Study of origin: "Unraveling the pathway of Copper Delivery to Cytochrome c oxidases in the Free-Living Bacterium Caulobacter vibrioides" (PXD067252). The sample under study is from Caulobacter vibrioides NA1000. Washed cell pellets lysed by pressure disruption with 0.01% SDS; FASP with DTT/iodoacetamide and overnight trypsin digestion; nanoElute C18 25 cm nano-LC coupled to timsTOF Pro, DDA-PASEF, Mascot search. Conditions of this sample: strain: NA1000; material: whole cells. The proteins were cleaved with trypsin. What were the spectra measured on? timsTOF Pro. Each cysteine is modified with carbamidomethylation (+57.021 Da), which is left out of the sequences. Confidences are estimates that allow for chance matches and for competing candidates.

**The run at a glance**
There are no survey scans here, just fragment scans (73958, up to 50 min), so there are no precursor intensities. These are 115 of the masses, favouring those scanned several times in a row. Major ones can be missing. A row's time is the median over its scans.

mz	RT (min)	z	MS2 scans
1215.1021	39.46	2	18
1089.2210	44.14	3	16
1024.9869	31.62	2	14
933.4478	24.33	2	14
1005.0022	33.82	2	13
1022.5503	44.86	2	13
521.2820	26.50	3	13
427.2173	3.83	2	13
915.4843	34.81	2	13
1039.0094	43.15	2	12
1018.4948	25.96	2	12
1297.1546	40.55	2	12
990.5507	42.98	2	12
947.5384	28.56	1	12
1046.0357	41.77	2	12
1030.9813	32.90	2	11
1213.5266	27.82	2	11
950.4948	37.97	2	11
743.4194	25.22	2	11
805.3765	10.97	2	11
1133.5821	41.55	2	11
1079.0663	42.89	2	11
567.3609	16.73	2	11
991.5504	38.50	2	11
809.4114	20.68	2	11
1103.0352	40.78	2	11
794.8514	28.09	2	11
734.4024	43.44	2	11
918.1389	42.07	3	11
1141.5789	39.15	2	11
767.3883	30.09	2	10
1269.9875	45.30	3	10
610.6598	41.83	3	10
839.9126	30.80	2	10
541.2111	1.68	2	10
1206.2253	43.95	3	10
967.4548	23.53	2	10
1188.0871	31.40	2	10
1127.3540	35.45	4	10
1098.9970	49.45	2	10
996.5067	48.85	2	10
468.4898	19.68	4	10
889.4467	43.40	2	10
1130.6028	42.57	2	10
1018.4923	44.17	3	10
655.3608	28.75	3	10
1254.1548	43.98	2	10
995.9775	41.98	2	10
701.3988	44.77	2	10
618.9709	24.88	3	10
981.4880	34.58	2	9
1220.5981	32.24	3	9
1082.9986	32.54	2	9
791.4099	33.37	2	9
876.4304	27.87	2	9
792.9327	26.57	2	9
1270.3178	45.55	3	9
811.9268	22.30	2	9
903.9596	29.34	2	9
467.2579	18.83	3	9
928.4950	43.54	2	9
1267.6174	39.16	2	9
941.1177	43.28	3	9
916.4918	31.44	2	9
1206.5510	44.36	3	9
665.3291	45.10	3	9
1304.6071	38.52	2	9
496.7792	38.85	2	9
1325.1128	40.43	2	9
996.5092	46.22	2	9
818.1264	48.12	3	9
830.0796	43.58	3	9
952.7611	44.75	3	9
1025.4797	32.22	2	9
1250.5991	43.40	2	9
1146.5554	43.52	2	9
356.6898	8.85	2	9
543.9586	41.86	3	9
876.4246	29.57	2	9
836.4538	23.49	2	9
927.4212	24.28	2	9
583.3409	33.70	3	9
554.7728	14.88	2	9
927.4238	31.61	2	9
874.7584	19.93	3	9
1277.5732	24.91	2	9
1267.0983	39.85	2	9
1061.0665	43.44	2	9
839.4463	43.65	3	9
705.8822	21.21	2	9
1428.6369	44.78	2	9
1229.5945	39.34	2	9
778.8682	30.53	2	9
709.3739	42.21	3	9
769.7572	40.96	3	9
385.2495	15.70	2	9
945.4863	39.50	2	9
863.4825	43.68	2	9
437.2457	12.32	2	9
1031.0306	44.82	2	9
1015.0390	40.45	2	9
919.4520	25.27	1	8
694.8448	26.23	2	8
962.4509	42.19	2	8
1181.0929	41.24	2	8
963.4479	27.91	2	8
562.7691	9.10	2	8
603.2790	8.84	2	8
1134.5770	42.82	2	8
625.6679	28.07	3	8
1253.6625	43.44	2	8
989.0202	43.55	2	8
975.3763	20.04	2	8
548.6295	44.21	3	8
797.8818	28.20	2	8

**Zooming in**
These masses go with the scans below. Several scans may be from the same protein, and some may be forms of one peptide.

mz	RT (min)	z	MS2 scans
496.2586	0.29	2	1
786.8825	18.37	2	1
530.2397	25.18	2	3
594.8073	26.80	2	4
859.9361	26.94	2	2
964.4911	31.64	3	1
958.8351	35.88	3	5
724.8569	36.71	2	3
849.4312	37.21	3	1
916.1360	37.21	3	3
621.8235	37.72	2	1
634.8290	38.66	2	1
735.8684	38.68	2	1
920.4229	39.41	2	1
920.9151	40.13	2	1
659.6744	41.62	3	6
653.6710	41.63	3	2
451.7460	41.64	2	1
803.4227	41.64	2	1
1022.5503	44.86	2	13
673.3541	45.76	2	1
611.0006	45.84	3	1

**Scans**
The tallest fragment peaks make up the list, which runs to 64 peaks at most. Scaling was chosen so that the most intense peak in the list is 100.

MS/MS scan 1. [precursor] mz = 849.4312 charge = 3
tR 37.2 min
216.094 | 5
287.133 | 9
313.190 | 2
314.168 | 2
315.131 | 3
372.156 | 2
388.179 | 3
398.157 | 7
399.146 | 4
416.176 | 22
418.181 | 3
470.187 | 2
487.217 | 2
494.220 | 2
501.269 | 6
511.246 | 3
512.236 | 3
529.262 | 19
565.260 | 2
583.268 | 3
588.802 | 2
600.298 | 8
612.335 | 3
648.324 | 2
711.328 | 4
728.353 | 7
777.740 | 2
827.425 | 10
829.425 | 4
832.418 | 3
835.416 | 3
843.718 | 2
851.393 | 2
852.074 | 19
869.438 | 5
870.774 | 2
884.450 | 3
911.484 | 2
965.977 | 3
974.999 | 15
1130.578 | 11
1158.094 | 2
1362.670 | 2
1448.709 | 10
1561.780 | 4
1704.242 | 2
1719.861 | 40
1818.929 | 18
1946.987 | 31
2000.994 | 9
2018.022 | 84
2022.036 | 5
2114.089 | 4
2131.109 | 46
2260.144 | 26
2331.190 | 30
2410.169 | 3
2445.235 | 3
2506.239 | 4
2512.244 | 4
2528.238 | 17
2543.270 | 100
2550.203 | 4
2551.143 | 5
Call: TNAEIAQVGTISANGDKEVGEMIAK
Probability: 0.99
From: Chaperonin GroEL (groEL, B8H163)
Peak identities: 588.802 = y11 2+; 1448.709 = y14; 1561.780 = y15; 1719.861 = y17; 1818.929 = y18; 1946.987 = y19; 2018.022 = y20; 2131.109 = y21; 2260.144 = y22; 1130.578 = y22 2+; 2331.190 = y23; 2445.235 = y24; 216.094 = b2; 287.133 = b3; 416.176 = b4; 529.262 = b5; 600.298 = b6; 728.353 = b7; 827.425 = b8; 884.450 = b9; 2000.994 = y20-NH3; 2114.089 = y21-NH3; 399.146 = b4-NH3; 511.246 = b5-H2O; 512.236 = b5-NH3; 583.268 = b6-NH3; 711.328 = b7-NH3; 501.269 = a5; 313.190 = internal IAQ; 315.131 = internal NAE

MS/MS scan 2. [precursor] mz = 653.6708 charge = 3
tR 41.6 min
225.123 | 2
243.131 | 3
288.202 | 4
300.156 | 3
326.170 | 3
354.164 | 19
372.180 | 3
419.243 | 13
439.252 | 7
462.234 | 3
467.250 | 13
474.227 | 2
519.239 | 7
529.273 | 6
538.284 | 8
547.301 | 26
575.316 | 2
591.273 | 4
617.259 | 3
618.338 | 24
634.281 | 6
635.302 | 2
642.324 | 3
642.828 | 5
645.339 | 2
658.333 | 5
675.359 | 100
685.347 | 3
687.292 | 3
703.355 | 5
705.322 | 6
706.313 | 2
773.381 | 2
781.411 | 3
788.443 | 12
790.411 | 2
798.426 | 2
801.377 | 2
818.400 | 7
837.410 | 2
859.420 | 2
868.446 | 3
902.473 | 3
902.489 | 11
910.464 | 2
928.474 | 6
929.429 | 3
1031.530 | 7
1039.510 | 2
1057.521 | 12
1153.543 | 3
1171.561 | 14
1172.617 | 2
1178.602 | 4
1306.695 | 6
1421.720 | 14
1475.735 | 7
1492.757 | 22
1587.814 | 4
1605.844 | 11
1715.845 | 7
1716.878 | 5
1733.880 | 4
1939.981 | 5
Call: EIE(-h2o)LADKFENLGAQMIR
Probability: 0.65
Next best: E(-h2o)IELADKFENLGAQMIR [0.10]; EIELAD(-h2o)KFENLGAQMIR [0.05]
Positional isomers that this scan does not fully resolve.
From: Chaperonin GroEL (groEL, B8H163)
Peak identities, assuming the first: 288.202 = y2; 419.243 = y3; 547.301 = y4; 618.338 = y5; 675.359 = y6; 788.443 = y7; 902.489 = y8; 1031.530 = y9; 1178.602 = y10; 1306.695 = y11; 1421.720 = y12; 1492.757 = y13; 1605.844 = y14; 1716.878 = y15; 243.131 = b2; 354.164 = b3; 467.250 = b4; 538.284 = b5; 781.411 = b7; 928.474 = b8; 1057.521 = b9; 1171.561 = b10; 642.828 = b11 2+; 658.333 = y6-NH3; 645.339 = y11-NH3 2+; 1475.735 = y13-NH3; 1587.814 = y14-H2O; 225.123 = b2-H2O; 635.302 = b6-H2O; 910.464 = b8-H2O; 1039.510 = b9-H2O; 1153.543 = b10-H2O; 326.170 = a3; 439.252 = a4; 300.156 = internal LAD; 462.234 = internal ADKF

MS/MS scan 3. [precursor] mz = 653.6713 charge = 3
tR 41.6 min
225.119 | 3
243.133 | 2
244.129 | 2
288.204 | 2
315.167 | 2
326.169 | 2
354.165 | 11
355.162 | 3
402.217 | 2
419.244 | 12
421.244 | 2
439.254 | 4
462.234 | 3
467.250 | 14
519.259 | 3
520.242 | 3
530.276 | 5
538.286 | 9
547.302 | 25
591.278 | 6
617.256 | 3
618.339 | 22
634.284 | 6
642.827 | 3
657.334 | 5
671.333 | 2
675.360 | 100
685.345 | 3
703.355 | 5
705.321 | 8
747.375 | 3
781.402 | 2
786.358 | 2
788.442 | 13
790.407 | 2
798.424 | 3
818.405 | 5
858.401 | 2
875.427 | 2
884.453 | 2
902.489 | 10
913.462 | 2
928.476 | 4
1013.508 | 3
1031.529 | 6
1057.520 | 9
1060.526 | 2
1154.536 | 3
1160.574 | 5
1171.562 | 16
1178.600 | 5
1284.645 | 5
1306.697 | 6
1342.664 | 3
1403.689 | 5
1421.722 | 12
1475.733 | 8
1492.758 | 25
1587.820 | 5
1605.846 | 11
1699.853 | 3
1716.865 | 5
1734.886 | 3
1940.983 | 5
Call: EIE(-h2o)LADKFENLGAQMIR
Probability: 0.75
Next best: E(-h2o)IELADKFENLGAQMIR [0.10]
Positional isomers that this scan does not fully resolve.
From: Chaperonin GroEL (groEL, B8H163)
Peak identities, assuming the first: 288.204 = y2; 419.244 = y3; 547.302 = y4; 618.339 = y5; 675.360 = y6; 788.442 = y7; 902.489 = y8; 1031.529 = y9; 1178.600 = y10; 1306.697 = y11; 1421.722 = y12; 1492.758 = y13; 1605.846 = y14; 1716.865 = y15; 243.133 = b2; 354.165 = b3; 467.250 = b4; 538.286 = b5; 781.402 = b7; 928.476 = b8; 1057.520 = b9; 1171.562 = b10; 1284.645 = b11; 642.827 = b11 2+; 671.333 = b12 2+; 402.217 = y3-NH3; 530.276 = y4-NH3; 1475.733 = y13-NH3; 1587.820 = y14-H2O; 1699.853 = y15-NH3; 1154.536 = b10-NH3; 326.169 = a3; 439.254 = a4; 244.129 = internal DK; 315.167 = internal ADK; 462.234 = internal ADKF; 519.259 = internal KFEN; 520.242 = internal DKFE

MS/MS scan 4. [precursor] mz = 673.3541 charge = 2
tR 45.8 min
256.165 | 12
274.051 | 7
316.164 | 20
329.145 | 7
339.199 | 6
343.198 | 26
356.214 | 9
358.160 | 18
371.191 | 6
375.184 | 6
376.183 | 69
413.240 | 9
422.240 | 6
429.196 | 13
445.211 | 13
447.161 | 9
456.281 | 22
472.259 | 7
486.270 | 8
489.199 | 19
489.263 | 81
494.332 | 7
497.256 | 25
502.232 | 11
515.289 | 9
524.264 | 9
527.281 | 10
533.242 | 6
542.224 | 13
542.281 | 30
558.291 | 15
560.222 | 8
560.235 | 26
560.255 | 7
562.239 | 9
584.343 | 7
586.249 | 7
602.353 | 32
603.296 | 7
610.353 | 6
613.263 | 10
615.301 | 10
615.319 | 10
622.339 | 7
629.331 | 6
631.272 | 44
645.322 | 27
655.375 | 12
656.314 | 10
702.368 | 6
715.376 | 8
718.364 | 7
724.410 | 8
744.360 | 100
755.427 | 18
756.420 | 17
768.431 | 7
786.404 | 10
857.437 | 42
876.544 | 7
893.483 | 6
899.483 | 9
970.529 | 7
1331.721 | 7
Call: AMLEDIAILTGAQ
Probability: 0.95
From: Chaperonin GroEL (groEL, B8H163)
Peak identities: 376.183 = y4; 489.263 = y5; 602.353 = y6; 316.164 = b3; 445.211 = b4; 560.235 = b5; 744.360 = b7; 857.437 = b8; 970.529 = b9; 584.343 = y6-H2O; 655.375 = y7-H2O; 542.224 = b5-H2O; 343.198 = internal LTGA; 358.160 = internal LED; 413.240 = internal DIAI; 429.196 = internal EDIA; 489.199 = internal MLED

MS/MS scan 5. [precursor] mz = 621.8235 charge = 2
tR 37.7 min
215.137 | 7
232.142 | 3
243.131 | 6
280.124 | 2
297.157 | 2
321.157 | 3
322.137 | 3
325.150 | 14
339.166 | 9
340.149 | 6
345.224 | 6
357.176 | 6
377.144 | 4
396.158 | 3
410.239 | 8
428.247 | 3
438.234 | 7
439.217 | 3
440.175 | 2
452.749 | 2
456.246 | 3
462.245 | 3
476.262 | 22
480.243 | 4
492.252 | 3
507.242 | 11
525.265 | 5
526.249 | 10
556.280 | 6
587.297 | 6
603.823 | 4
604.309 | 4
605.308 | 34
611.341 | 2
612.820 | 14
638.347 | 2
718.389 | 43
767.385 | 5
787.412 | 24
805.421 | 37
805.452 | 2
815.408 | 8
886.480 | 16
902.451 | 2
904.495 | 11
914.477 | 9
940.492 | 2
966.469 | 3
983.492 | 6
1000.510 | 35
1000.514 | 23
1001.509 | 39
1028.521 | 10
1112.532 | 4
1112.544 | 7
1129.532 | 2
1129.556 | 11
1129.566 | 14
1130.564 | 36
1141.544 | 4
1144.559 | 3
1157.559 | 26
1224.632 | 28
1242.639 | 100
Call: LENVS(-h2o)LEMLGR
Probability: 0.85
From: Chaperonin GroEL (groEL, B8H163)
Peak identities: 232.142 = y2; 345.224 = y3; 476.262 = y4; 605.308 = y5; 718.389 = y6; 787.412 = y7; 886.480 = y8; 1000.514 = y9; 1129.566 = y10; 243.131 = b2; 357.176 = b3; 456.246 = b4; 525.265 = b5; 638.347 = b6; 767.385 = b7; 587.297 = y5-H2O; 983.492 = y9-NH3; 492.252 = y9-NH3 2+; 1112.544 = y10-NH3; 556.280 = y10-H2O 2+; 339.166 = b3-H2O; 340.149 = b3-NH3; 438.234 = b4-H2O; 439.217 = b4-NH3; 215.137 = a2; 428.247 = a4; 612.820 = p-H2O 2+; 1242.639 = p

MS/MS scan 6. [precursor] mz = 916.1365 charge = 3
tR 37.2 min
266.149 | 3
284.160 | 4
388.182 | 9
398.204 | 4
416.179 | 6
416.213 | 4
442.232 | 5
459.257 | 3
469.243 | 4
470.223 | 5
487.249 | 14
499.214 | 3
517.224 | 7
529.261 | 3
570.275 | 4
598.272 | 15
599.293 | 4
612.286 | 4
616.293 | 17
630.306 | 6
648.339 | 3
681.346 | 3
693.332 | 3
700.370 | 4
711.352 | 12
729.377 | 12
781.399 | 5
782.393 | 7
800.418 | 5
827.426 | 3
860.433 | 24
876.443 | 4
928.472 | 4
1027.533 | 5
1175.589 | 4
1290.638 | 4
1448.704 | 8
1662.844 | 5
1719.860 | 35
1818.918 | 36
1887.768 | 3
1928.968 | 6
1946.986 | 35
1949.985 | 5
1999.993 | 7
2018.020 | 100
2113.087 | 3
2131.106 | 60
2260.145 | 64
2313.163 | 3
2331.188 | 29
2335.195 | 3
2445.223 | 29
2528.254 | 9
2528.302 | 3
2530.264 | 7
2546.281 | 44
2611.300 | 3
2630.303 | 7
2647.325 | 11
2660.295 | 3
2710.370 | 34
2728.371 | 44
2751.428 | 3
Compared with scan 1, this peptide measures about 200.12 Da heavier. Recurring here: scan 1's y17, y18, y19, y20, y21, y22, y23 and y24. Moved by the same mass: that scan's b2 to 416.213 (b4 here), b3 to 487.249 (b5 here), b4 to 616.293 (b6 here), b5 to 729.377 (b7 here), b6 to 800.418 (b8 here).
Call: VTTNAEIAQVGTISANGDKEVGEMIAK
Probability: 0.99
From: Chaperonin GroEL (groEL, B8H163)
Peak identities: 648.339 = y6; 876.443 = y8; 1290.638 = y12; 681.346 = y13 2+; 1448.704 = y14; 781.399 = y15 2+; 1662.844 = y16; 1719.860 = y17; 860.433 = y17 2+; 1818.918 = y18; 1946.986 = y19; 2018.020 = y20; 2131.106 = y21; 2260.145 = y22; 2331.188 = y23; 2445.223 = y24; 2546.281 = y25; 2647.325 = y26; 416.213 = b4; 487.249 = b5; 616.293 = b6; 729.377 = b7; 800.418 = b8; 928.472 = b9; 1027.533 = b10; 1999.993 = b20; 1928.968 = y19-H2O; 2113.087 = y21-H2O; 2313.163 = y23-H2O; 2528.254 = y25-H2O; 2630.303 = y26-NH3; 284.160 = b3-H2O; 398.204 = b4-H2O; 469.243 = b5-H2O; 470.223 = b5-NH3; 459.257 = a5; 388.182 = internal TTNA; 416.179 = internal TNAE; 442.232 = internal EIAQ

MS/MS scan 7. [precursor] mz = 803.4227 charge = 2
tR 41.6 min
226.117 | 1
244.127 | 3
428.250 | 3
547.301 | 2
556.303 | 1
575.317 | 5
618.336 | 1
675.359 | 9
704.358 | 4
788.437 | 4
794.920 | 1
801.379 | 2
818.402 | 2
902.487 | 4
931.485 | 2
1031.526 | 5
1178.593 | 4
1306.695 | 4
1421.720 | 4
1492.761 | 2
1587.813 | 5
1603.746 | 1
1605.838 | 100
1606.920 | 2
Call: LADKFENLGAQMIR
Probability: 0.99
From: Chaperonin GroEL (groEL, B8H163)
Peak identities: 547.301 = y4; 618.336 = y5; 675.359 = y6; 788.437 = y7; 902.487 = y8; 1031.526 = y9; 1178.593 = y10; 1306.695 = y11; 1421.720 = y12; 1492.761 = y13; 428.250 = b4; 575.317 = b5; 704.358 = b6; 818.402 = b7; 931.485 = b8; 801.379 = b7-NH3; 794.920 = p-NH3 2+; 1605.838 = p

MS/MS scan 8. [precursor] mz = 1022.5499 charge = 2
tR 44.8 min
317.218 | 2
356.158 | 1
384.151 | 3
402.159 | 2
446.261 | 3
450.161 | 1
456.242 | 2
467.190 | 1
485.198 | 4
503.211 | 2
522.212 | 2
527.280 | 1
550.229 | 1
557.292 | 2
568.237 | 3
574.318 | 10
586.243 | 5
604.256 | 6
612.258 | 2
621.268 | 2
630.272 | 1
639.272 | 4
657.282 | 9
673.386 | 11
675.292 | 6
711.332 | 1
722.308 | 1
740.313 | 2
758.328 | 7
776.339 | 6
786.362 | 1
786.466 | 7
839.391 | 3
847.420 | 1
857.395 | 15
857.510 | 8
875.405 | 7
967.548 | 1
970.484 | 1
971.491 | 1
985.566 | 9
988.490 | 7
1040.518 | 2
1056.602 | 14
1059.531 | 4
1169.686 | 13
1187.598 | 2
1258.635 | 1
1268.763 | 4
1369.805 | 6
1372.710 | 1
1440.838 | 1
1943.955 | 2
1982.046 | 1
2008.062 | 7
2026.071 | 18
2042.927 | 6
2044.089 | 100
Call: AGDGTTTATVLAQAIVQEGLK
Probability: 0.99
From: Chaperonin GroEL (groEL, B8H163)
Peak identities: 317.218 = y3; 446.261 = y4; 574.318 = y5; 673.386 = y6; 786.466 = y7; 857.510 = y8; 985.566 = y9; 1056.602 = y10; 1169.686 = y11; 1268.763 = y12; 1369.805 = y13; 1440.838 = y14; 402.159 = b5; 503.211 = b6; 604.256 = b7; 675.292 = b8; 776.339 = b9; 875.405 = b10; 988.490 = b11; 1059.531 = b12; 1187.598 = b13; 1258.635 = b14; 557.292 = y5-NH3; 967.548 = y9-H2O; 384.151 = b5-H2O; 485.198 = b6-H2O; 586.243 = b7-H2O; 657.282 = b8-H2O; 758.328 = b9-H2O; 857.395 = b10-H2O; 970.484 = b11-H2O; 2044.089 = p; 971.491 = b11-H2O 13C

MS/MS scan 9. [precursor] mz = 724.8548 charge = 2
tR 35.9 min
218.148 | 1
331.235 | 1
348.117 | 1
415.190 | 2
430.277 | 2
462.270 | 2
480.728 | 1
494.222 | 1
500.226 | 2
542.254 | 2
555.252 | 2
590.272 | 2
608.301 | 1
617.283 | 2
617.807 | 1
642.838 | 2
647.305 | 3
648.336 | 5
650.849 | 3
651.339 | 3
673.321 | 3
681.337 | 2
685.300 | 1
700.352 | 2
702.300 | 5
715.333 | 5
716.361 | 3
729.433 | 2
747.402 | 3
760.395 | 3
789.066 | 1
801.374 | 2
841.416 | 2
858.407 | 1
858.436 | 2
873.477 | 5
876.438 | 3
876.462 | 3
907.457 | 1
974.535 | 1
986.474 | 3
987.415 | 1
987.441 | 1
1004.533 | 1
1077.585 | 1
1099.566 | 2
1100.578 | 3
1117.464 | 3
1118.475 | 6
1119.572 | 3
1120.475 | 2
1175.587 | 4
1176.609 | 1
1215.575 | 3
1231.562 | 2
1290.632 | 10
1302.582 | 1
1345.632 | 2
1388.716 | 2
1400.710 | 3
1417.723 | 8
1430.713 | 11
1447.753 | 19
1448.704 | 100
Relative to scan 6, this peptide measures about 1297.69 Da lighter. Recurring here: scan 6's y6, y8, y12 and y13 2+. Shifted by that mass: scan 6's b20 to 702.300 (b7 here).
Call: SANGDKEVGEMIAK
Probability: 0.99
From: Chaperonin GroEL (groEL, B8H163)
Peak identities: 218.148 = y2; 331.235 = y3; 462.270 = y4; 648.336 = y6; 747.402 = y7; 876.438 = y8; 1004.533 = y9; 1119.572 = y10; 1176.609 = y11; 1290.632 = y12; 681.337 = y13 2+; 702.300 = b7; 801.374 = b8; 858.407 = b9; 987.441 = b10; 494.222 = b10 2+; 1118.475 = b11; 1231.562 = b12; 1302.582 = b13; 858.436 = y8-H2O; 555.252 = b6-H2O; 1448.704 = p

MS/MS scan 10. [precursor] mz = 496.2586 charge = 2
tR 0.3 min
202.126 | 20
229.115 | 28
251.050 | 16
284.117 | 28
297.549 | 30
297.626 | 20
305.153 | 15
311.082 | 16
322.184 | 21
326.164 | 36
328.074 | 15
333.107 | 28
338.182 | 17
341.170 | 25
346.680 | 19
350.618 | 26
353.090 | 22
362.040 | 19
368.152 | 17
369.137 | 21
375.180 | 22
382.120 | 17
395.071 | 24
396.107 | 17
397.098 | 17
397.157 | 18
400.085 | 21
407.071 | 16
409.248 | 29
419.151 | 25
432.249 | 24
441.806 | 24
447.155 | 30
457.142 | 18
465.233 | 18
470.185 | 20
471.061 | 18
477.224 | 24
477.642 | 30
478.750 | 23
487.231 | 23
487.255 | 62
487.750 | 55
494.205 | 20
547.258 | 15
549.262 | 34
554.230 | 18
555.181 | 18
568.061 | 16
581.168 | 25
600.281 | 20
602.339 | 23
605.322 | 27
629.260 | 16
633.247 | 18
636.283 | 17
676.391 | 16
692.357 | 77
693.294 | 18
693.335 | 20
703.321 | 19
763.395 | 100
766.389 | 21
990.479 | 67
Call: EVASKTNDK
Probability: 0.95
From: Chaperonin GroEL (groEL, B8H163)
Peak identities: 477.224 = y4; 605.322 = y5; 692.357 = y6; 346.680 = y6 2+; 763.395 = y7; 229.115 = b2; 487.255 = p-H2O 2+; 487.750 = p-NH3 2+

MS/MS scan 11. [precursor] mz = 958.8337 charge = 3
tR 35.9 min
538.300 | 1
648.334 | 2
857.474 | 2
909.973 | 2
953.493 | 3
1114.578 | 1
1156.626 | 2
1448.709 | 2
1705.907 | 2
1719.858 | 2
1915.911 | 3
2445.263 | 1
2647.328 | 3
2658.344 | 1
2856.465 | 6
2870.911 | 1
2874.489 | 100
Compared with scan 6, the neutral mass is about 128.09 Da heavier. The peaks in common include scan 6's y6, y14, y17 and y26. Shifted by that mass: that scan's b7 to 857.474 (b8 here).
Call: KVTTNAEIAQVGTISANGDKEVGEMIAK
Probability: 0.90
From: Chaperonin GroEL (groEL, B8H163)
Peak identities: 648.334 = y6; 1448.709 = y14; 1719.858 = y17; 909.973 = y18 2+; 2647.328 = y26; 857.474 = b8; 2874.489 = p

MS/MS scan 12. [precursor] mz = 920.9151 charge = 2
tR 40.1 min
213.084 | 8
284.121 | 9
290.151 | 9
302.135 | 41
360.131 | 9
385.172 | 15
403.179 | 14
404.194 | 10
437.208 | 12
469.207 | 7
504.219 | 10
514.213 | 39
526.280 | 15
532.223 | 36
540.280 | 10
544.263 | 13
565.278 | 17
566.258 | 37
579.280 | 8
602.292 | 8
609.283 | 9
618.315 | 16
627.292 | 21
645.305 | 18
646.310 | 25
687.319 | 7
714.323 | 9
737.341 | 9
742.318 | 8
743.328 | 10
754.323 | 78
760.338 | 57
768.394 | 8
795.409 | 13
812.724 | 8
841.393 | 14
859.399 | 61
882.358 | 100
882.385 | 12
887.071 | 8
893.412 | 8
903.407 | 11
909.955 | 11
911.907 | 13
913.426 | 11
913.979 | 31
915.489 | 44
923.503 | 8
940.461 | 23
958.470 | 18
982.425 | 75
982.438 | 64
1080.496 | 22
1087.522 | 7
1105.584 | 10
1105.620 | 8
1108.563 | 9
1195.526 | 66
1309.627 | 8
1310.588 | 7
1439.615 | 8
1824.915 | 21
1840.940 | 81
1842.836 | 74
Call: TAETELDVVEGMQFDR(cit)
Probability: 0.85
Next best: TAETELDVVEGMQ(deam)FDR [0.10]
Positional isomers that this scan does not fully resolve.
From: Chaperonin GroEL (groEL, B8H163)
Peak identities, assuming the first: 566.258 = y4; 754.323 = y6; 982.425 = y8; 1309.627 = y11; 302.135 = b3; 403.179 = b4; 532.223 = b5; 645.305 = b6; 760.338 = b7; 859.399 = b8; 958.470 = b9; 1087.522 = b10; 646.310 = y11-H2O 2+; 284.121 = b3-H2O; 385.172 = b4-H2O; 514.213 = b5-H2O; 627.292 = b6-H2O; 742.318 = b7-H2O; 841.393 = b8-H2O; 940.461 = b9-H2O; 911.907 = p-H2O 2+

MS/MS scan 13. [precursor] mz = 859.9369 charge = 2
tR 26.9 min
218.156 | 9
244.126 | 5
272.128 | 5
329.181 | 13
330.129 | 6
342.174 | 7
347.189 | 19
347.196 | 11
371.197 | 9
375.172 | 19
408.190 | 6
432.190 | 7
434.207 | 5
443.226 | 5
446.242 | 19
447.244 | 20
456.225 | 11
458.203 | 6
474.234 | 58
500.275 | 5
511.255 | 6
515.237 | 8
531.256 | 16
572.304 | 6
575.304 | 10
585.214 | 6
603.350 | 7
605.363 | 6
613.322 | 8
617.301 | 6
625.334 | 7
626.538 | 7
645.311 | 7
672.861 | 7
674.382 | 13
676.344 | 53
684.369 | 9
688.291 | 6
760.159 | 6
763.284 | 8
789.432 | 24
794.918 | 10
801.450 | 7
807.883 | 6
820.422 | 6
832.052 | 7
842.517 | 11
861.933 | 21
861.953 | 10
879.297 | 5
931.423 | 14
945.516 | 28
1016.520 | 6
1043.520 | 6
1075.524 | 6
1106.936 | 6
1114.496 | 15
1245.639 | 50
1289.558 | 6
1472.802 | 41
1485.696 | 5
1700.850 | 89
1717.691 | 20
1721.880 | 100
Call: MDKVGNEGVITVEEAK
Probability: 0.99
From: Chaperonin GroEL (groEL, B8H163)
Peak identities: 347.196 = y3; 575.304 = y5; 676.344 = y6; 789.432 = y7; 945.516 = y9; 1245.639 = y12; 672.861 = y13 2+; 1472.802 = y14; 375.172 = b3; 474.234 = b4; 531.256 = b5; 645.311 = b6; 1043.520 = b10; 329.181 = y3-H2O; 456.225 = b4-H2O; 613.322 = b12-H2O 2+; 446.242 = a4; 330.129 = internal EEA

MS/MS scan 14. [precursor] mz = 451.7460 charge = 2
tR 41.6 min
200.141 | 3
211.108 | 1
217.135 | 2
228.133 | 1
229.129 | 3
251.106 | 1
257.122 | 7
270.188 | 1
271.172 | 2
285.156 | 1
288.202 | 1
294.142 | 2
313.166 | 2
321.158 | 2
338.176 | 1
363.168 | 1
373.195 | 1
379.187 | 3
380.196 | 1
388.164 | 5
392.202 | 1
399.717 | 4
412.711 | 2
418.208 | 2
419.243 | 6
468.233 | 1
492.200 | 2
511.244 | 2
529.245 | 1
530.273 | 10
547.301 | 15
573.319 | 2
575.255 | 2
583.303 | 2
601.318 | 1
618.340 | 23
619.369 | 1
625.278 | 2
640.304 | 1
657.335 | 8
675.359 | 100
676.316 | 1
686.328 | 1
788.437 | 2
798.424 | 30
Against scan 7, the neutral mass is about 703.35 Da lighter. Recurring here: that scan's y4, y5, y6 and y7. Moved by the same mass: that scan's b8 to 228.133 (b2 here).
Call: NLGAQMIR
Probability: 0.99
From: Chaperonin GroEL (groEL, B8H163)
Peak identities: 288.202 = y2; 419.243 = y3; 547.301 = y4; 618.340 = y5; 675.359 = y6; 788.437 = y7; 228.133 = b2; 285.156 = b3; 271.172 = y2-NH3; 530.273 = y4-NH3; 601.318 = y5-NH3; 211.108 = b2-NH3; 200.141 = a2; 257.122 = internal GAQ; 388.164 = internal GAQM

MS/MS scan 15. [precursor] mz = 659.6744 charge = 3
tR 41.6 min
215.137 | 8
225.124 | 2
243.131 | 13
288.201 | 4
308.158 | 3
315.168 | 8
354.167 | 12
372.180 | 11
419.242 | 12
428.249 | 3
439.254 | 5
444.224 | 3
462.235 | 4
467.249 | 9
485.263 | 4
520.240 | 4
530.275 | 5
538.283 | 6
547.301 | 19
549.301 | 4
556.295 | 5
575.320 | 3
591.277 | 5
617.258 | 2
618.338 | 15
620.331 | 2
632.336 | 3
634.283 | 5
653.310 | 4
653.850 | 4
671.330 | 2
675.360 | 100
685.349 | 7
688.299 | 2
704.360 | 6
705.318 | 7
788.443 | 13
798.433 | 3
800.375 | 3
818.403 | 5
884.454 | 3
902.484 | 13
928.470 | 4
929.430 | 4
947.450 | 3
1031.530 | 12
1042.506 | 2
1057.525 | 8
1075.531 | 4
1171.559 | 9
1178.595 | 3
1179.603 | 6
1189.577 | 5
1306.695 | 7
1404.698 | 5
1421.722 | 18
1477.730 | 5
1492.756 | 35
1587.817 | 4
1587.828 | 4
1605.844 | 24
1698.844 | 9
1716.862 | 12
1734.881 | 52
Compared with scan 7, this peptide measures about 371.17 Da heavier. Recurring here: that scan's y6, y7, y8, y9, y10, y11, y12 and y13. Moved by the same mass: scan 7's b6 to 1075.531 (b9 here), b7 to 1189.577 (b10 here).
Call: EIELADKFENLGAQMIR
Probability: 0.99
From: Chaperonin GroEL (groEL, B8H163)
Peak identities: 288.201 = y2; 419.242 = y3; 547.301 = y4; 618.338 = y5; 675.360 = y6; 788.443 = y7; 902.484 = y8; 1031.530 = y9; 1178.595 = y10; 1306.695 = y11; 653.850 = y11 2+; 1421.722 = y12; 1492.756 = y13; 1605.844 = y14; 1734.881 = y15; 243.131 = b2; 372.180 = b3; 485.263 = b4; 556.295 = b5; 671.330 = b6; 1075.531 = b9; 1189.577 = b10; 530.275 = y4-NH3; 1404.698 = y12-NH3; 1587.828 = y14-H2O; 1716.862 = y15-H2O; 225.124 = b2-H2O; 354.167 = b3-H2O; 467.249 = b4-H2O; 538.283 = b5-H2O; 653.310 = b6-H2O; 928.470 = b8-H2O; 1057.525 = b9-H2O; 1171.559 = b10-H2O; 215.137 = a2; 315.168 = internal ADK; 428.249 = internal LADK; 444.224 = internal AQMI; 462.235 = internal ADKF; 520.240 = internal DKFE

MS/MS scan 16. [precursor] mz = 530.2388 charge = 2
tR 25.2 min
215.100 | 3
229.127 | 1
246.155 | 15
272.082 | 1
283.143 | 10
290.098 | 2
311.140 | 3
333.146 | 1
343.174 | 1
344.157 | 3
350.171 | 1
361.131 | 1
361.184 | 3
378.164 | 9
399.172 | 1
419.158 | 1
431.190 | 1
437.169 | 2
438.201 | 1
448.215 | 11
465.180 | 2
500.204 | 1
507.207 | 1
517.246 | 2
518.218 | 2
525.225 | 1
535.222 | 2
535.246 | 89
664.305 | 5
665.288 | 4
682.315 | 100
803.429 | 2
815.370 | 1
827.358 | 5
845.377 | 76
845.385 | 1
Call: DVYFSSDAR
Probability: 0.99
From: Chaperonin GroEL (groEL, B8H163)
Peak identities: 246.155 = y2; 361.184 = y3; 448.215 = y4; 535.246 = y5; 682.315 = y6; 845.377 = y7; 215.100 = b2; 378.164 = b3; 229.127 = y2-NH3; 343.174 = y3-H2O; 344.157 = y3-NH3; 431.190 = y4-NH3; 518.218 = y5-NH3; 664.305 = y6-H2O; 665.288 = y6-NH3; 333.146 = y6-NH3 2+; 827.358 = y7-H2O; 350.171 = a3; 283.143 = internal YF-CO; 290.098 = internal SSD; 311.140 = internal YF; 437.169 = internal FSSD

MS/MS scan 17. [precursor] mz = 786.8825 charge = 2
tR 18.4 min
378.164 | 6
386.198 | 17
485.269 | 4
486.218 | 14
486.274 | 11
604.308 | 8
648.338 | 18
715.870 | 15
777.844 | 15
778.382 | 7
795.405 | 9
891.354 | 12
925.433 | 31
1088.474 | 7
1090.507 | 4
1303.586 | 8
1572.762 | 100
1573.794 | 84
Call: AAKDVYFSSDARDK
Probability: 0.90
From: Chaperonin GroEL (groEL, B8H163)
Peak identities: 604.308 = y5; 778.382 = y7; 925.433 = y8; 386.198 = b4; 485.269 = b5; 648.338 = b6; 795.405 = b7; 1572.762 = p; 378.164 = internal DVY

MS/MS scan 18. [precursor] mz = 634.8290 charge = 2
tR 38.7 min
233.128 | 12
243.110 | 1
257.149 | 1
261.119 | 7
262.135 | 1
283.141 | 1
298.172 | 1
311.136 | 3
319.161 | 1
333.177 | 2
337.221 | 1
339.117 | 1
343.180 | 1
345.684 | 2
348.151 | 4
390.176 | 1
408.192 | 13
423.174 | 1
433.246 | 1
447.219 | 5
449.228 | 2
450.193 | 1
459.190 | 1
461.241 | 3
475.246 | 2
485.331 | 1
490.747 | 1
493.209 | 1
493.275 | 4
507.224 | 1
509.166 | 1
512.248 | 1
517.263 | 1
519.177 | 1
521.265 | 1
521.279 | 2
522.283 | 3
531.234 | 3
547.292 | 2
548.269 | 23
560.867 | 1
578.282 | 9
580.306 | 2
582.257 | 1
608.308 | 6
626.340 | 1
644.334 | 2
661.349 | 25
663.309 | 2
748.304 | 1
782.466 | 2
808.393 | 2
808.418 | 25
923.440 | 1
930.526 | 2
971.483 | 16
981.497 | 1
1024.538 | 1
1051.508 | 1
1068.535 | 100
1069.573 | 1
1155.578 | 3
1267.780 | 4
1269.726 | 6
Call: LSPYFITNADK
Probability: 0.99
From: Chaperonin GroEL (groEL, B8H163)
Peak identities: 262.135 = y2; 333.177 = y3; 447.219 = y4; 548.269 = y5; 661.349 = y6; 808.418 = y7; 971.483 = y8; 1068.535 = y9; 1155.578 = y10; 578.282 = y10 2+; 298.172 = b3; 461.241 = b4; 608.308 = b5; 531.234 = y5-NH3; 644.334 = y6-NH3; 1051.508 = y9-NH3; 433.246 = a4; 311.136 = internal YF; 408.192 = internal PYF; 521.279 = internal PYFI

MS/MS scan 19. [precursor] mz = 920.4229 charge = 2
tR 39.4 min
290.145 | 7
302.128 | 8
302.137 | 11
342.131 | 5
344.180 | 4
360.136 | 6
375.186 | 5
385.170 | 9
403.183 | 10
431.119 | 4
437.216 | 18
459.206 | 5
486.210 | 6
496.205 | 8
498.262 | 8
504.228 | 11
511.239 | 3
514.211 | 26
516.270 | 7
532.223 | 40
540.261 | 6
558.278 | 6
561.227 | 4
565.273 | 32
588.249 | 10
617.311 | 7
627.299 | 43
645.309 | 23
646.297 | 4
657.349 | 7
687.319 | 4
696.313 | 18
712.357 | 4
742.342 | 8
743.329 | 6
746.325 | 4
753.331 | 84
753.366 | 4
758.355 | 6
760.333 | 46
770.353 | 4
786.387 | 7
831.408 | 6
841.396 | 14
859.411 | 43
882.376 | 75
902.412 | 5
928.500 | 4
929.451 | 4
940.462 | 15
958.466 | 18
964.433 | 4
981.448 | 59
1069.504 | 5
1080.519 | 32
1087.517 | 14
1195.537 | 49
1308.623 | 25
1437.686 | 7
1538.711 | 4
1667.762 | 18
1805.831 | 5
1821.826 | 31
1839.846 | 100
Compared with scan 12, this peptide measures about 0.98 Da lighter. Recurring here: that scan's b3, b4, b5, b6, b7, b8, b9 and b10. Moved by the same mass: that scan's y4 to 565.273, y6 to 753.331, y8 to 981.448, y11 to 1308.623.
Call: TAETELDVVEGMQFDR
Probability: 0.99
From: Chaperonin GroEL (groEL, B8H163)
Peak identities: 290.145 = y2; 437.216 = y3; 565.273 = y4; 696.313 = y5; 753.331 = y6; 882.376 = y7; 981.448 = y8; 1080.519 = y9; 1195.537 = y10; 1308.623 = y11; 1437.686 = y12; 1538.711 = y13; 1667.762 = y14; 302.137 = b3; 403.183 = b4; 532.223 = b5; 645.309 = b6; 760.333 = b7; 859.411 = b8; 958.466 = b9; 1087.517 = b10; 964.433 = y8-NH3; 646.297 = y11-NH3 2+; 385.170 = b4-H2O; 514.211 = b5-H2O; 627.299 = b6-H2O; 841.396 = b8-H2O; 940.462 = b9-H2O; 1069.504 = b10-H2O; 375.186 = a4; 504.228 = a5; 617.311 = a6; 831.408 = a8; 1839.846 = p; 344.180 = internal TEL; 459.206 = internal TELD

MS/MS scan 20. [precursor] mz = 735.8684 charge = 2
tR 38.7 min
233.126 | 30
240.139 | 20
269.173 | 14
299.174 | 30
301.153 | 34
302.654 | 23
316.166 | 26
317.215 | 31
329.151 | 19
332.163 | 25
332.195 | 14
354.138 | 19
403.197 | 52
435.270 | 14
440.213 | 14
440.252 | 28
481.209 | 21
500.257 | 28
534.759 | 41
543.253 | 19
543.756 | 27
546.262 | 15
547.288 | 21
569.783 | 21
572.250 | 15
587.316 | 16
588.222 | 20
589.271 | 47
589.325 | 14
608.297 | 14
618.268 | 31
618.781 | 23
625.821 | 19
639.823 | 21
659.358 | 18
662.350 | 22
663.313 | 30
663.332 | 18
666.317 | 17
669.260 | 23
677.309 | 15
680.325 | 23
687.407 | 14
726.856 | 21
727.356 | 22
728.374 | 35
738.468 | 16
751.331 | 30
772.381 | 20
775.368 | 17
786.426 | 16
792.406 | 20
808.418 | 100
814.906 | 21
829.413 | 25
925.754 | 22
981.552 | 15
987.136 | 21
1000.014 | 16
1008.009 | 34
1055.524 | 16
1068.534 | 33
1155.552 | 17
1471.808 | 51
Call: no peptide assigned

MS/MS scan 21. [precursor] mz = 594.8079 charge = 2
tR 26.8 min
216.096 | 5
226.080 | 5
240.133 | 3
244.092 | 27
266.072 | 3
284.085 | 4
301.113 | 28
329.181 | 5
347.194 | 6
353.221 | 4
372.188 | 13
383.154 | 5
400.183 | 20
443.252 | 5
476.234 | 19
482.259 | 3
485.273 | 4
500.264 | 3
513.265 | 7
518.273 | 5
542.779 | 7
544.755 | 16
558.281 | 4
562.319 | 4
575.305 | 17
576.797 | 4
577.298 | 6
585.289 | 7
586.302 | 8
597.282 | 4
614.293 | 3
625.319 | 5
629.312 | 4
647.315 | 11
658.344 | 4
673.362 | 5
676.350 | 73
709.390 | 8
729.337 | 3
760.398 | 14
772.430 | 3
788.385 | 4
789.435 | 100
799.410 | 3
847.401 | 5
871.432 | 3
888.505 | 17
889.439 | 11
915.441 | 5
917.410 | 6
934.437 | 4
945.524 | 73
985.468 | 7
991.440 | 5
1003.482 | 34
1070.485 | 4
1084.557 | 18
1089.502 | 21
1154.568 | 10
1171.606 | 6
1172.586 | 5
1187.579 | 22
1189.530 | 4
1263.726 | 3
Against scan 13, this peptide measures about 530.26 Da lighter. Shared peaks include that scan's y3, y5, y6, y7 and y9. Shifted by that mass: scan 13's b10 to 513.265 (b5 here).
Call: NEGVITVEEAK
Probability: 0.99
From: Chaperonin GroEL (groEL, B8H163)
Peak identities: 347.194 = y3; 476.234 = y4; 575.305 = y5; 676.350 = y6; 789.435 = y7; 888.505 = y8; 945.524 = y9; 244.092 = b2; 301.113 = b3; 400.183 = b4; 513.265 = b5; 329.181 = y3-H2O; 558.281 = y5-NH3; 658.344 = y6-H2O; 226.080 = b2-H2O; 284.085 = b3-NH3; 383.154 = b4-NH3; 597.282 = b6-NH3; 216.096 = a2; 372.188 = a4; 485.273 = a5; 586.302 = p-NH3 2+; 443.252 = internal ITVE

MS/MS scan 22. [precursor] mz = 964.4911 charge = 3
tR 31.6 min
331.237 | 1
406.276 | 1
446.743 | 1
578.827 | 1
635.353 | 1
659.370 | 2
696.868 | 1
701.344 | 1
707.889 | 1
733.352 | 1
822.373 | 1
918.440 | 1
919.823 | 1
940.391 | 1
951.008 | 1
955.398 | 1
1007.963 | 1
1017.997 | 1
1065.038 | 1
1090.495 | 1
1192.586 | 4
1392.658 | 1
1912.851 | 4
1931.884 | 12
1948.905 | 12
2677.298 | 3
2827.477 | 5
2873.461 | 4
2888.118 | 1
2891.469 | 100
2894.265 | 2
Call: KVTTNAEIAQVGTISAN(deam)GDKEVGEM(ox)IAK
Probability: 0.55
From: Chaperonin GroEL (groEL, B8H163), if the peptide is right
Peak identities: 331.237 = y3; 1192.586 = y11; 733.352 = y14 2+; 918.440 = y18 2+; 1017.997 = y20 2+; 1065.038 = b21 2+; 701.344 = y14-CH4SO 2+; 2891.469 = p

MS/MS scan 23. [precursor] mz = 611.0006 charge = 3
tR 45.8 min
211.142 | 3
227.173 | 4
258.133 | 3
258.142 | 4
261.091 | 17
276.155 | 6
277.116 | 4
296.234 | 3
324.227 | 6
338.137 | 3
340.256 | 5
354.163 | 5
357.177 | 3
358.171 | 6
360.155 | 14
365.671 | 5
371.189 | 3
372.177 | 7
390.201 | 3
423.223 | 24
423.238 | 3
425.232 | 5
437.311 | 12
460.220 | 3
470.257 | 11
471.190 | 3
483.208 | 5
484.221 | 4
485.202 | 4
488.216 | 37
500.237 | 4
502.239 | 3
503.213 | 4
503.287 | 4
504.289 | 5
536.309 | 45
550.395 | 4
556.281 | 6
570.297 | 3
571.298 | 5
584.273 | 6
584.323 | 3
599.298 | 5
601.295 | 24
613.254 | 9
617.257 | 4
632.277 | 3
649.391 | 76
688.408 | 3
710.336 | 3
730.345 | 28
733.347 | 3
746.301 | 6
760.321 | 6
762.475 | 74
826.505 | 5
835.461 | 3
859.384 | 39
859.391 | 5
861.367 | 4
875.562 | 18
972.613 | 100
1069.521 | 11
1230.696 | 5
Call: MEVQLEEPLILLFEK
Probability: 0.99
From: Chaperonin GroEL (groEL, B8H163)
Peak identities: 276.155 = y2; 423.223 = y3; 536.309 = y4; 649.391 = y5; 762.475 = y6; 875.562 = y7; 972.613 = y8; 1230.696 = y10; 261.091 = b2; 360.155 = b3; 488.216 = b4; 601.295 = b5; 730.345 = b6; 859.384 = b7; 1069.521 = b9; 258.142 = y2-H2O; 471.190 = b4-NH3; 584.273 = b5-NH3; 460.220 = a4; 211.142 = internal PL; 227.173 = internal LI; 277.116 = internal FE; 324.227 = internal PLI; 340.256 = internal LIL; 354.163 = internal LEE-H2O; 357.177 = internal EVQ; 371.189 = internal QLE; 372.177 = internal LEE; 390.201 = internal LFE; 437.311 = internal PLIL; 470.257 = internal EVQL; 500.237 = internal QLEE; 503.287 = internal LLFE; 550.395 = internal PLILL

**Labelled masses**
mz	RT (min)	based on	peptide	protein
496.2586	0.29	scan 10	EVASKTNDK	groEL
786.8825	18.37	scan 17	AAKDVYFSSDARDK	groEL
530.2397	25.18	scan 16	DVYFSSDAR	groEL
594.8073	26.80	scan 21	NEGVITVEEAK	groEL
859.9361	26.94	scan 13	MDKVGNEGVITVEEAK	groEL
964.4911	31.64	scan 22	KVTTNAEIAQVGTISAN(deam)GDKEVGEM(ox)IAK (uncertain)	groEL, if the peptide is right
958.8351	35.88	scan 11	KVTTNAEIAQVGTISANGDKEVGEMIAK	groEL
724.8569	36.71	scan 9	SANGDKEVGEMIAK	groEL
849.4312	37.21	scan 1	TNAEIAQVGTISANGDKEVGEMIAK	groEL
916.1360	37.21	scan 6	VTTNAEIAQVGTISANGDKEVGEMIAK	groEL
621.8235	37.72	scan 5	LENVS(-h2o)LEMLGR	groEL
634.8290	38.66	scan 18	LSPYFITNADK	groEL
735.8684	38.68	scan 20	no label	-
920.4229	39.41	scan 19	TAETELDVVEGMQFDR	groEL
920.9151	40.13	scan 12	TAETELDVVEGMQFDR(cit) (site uncertain)	groEL
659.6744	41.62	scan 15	EIELADKFENLGAQMIR	groEL
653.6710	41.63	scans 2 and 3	EIE(-h2o)LADKFENLGAQMIR (site uncertain)	groEL
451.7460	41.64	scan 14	NLGAQMIR	groEL
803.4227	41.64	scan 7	LADKFENLGAQMIR	groEL
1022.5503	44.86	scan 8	AGDGTTTATVLAQAIVQEGLK	groEL
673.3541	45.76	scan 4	AMLEDIAILTGAQ	groEL
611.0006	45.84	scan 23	MEVQLEEPLILLFEK	groEL

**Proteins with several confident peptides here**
- Scans 1, 2, 3, 4, 5, 6, 7, 8, 9, 10, 11, 12, 13, 14, 15, 16, 17, 18, 19, 21 and 23: 18 peptides of Chaperonin GroEL (groEL, B8H163). These scans cover residues 2-15, 59-105, 137-164, 166-197, 200-225, 287-299 and 309-319 of its 547 residues. Scan 22 may belong here too.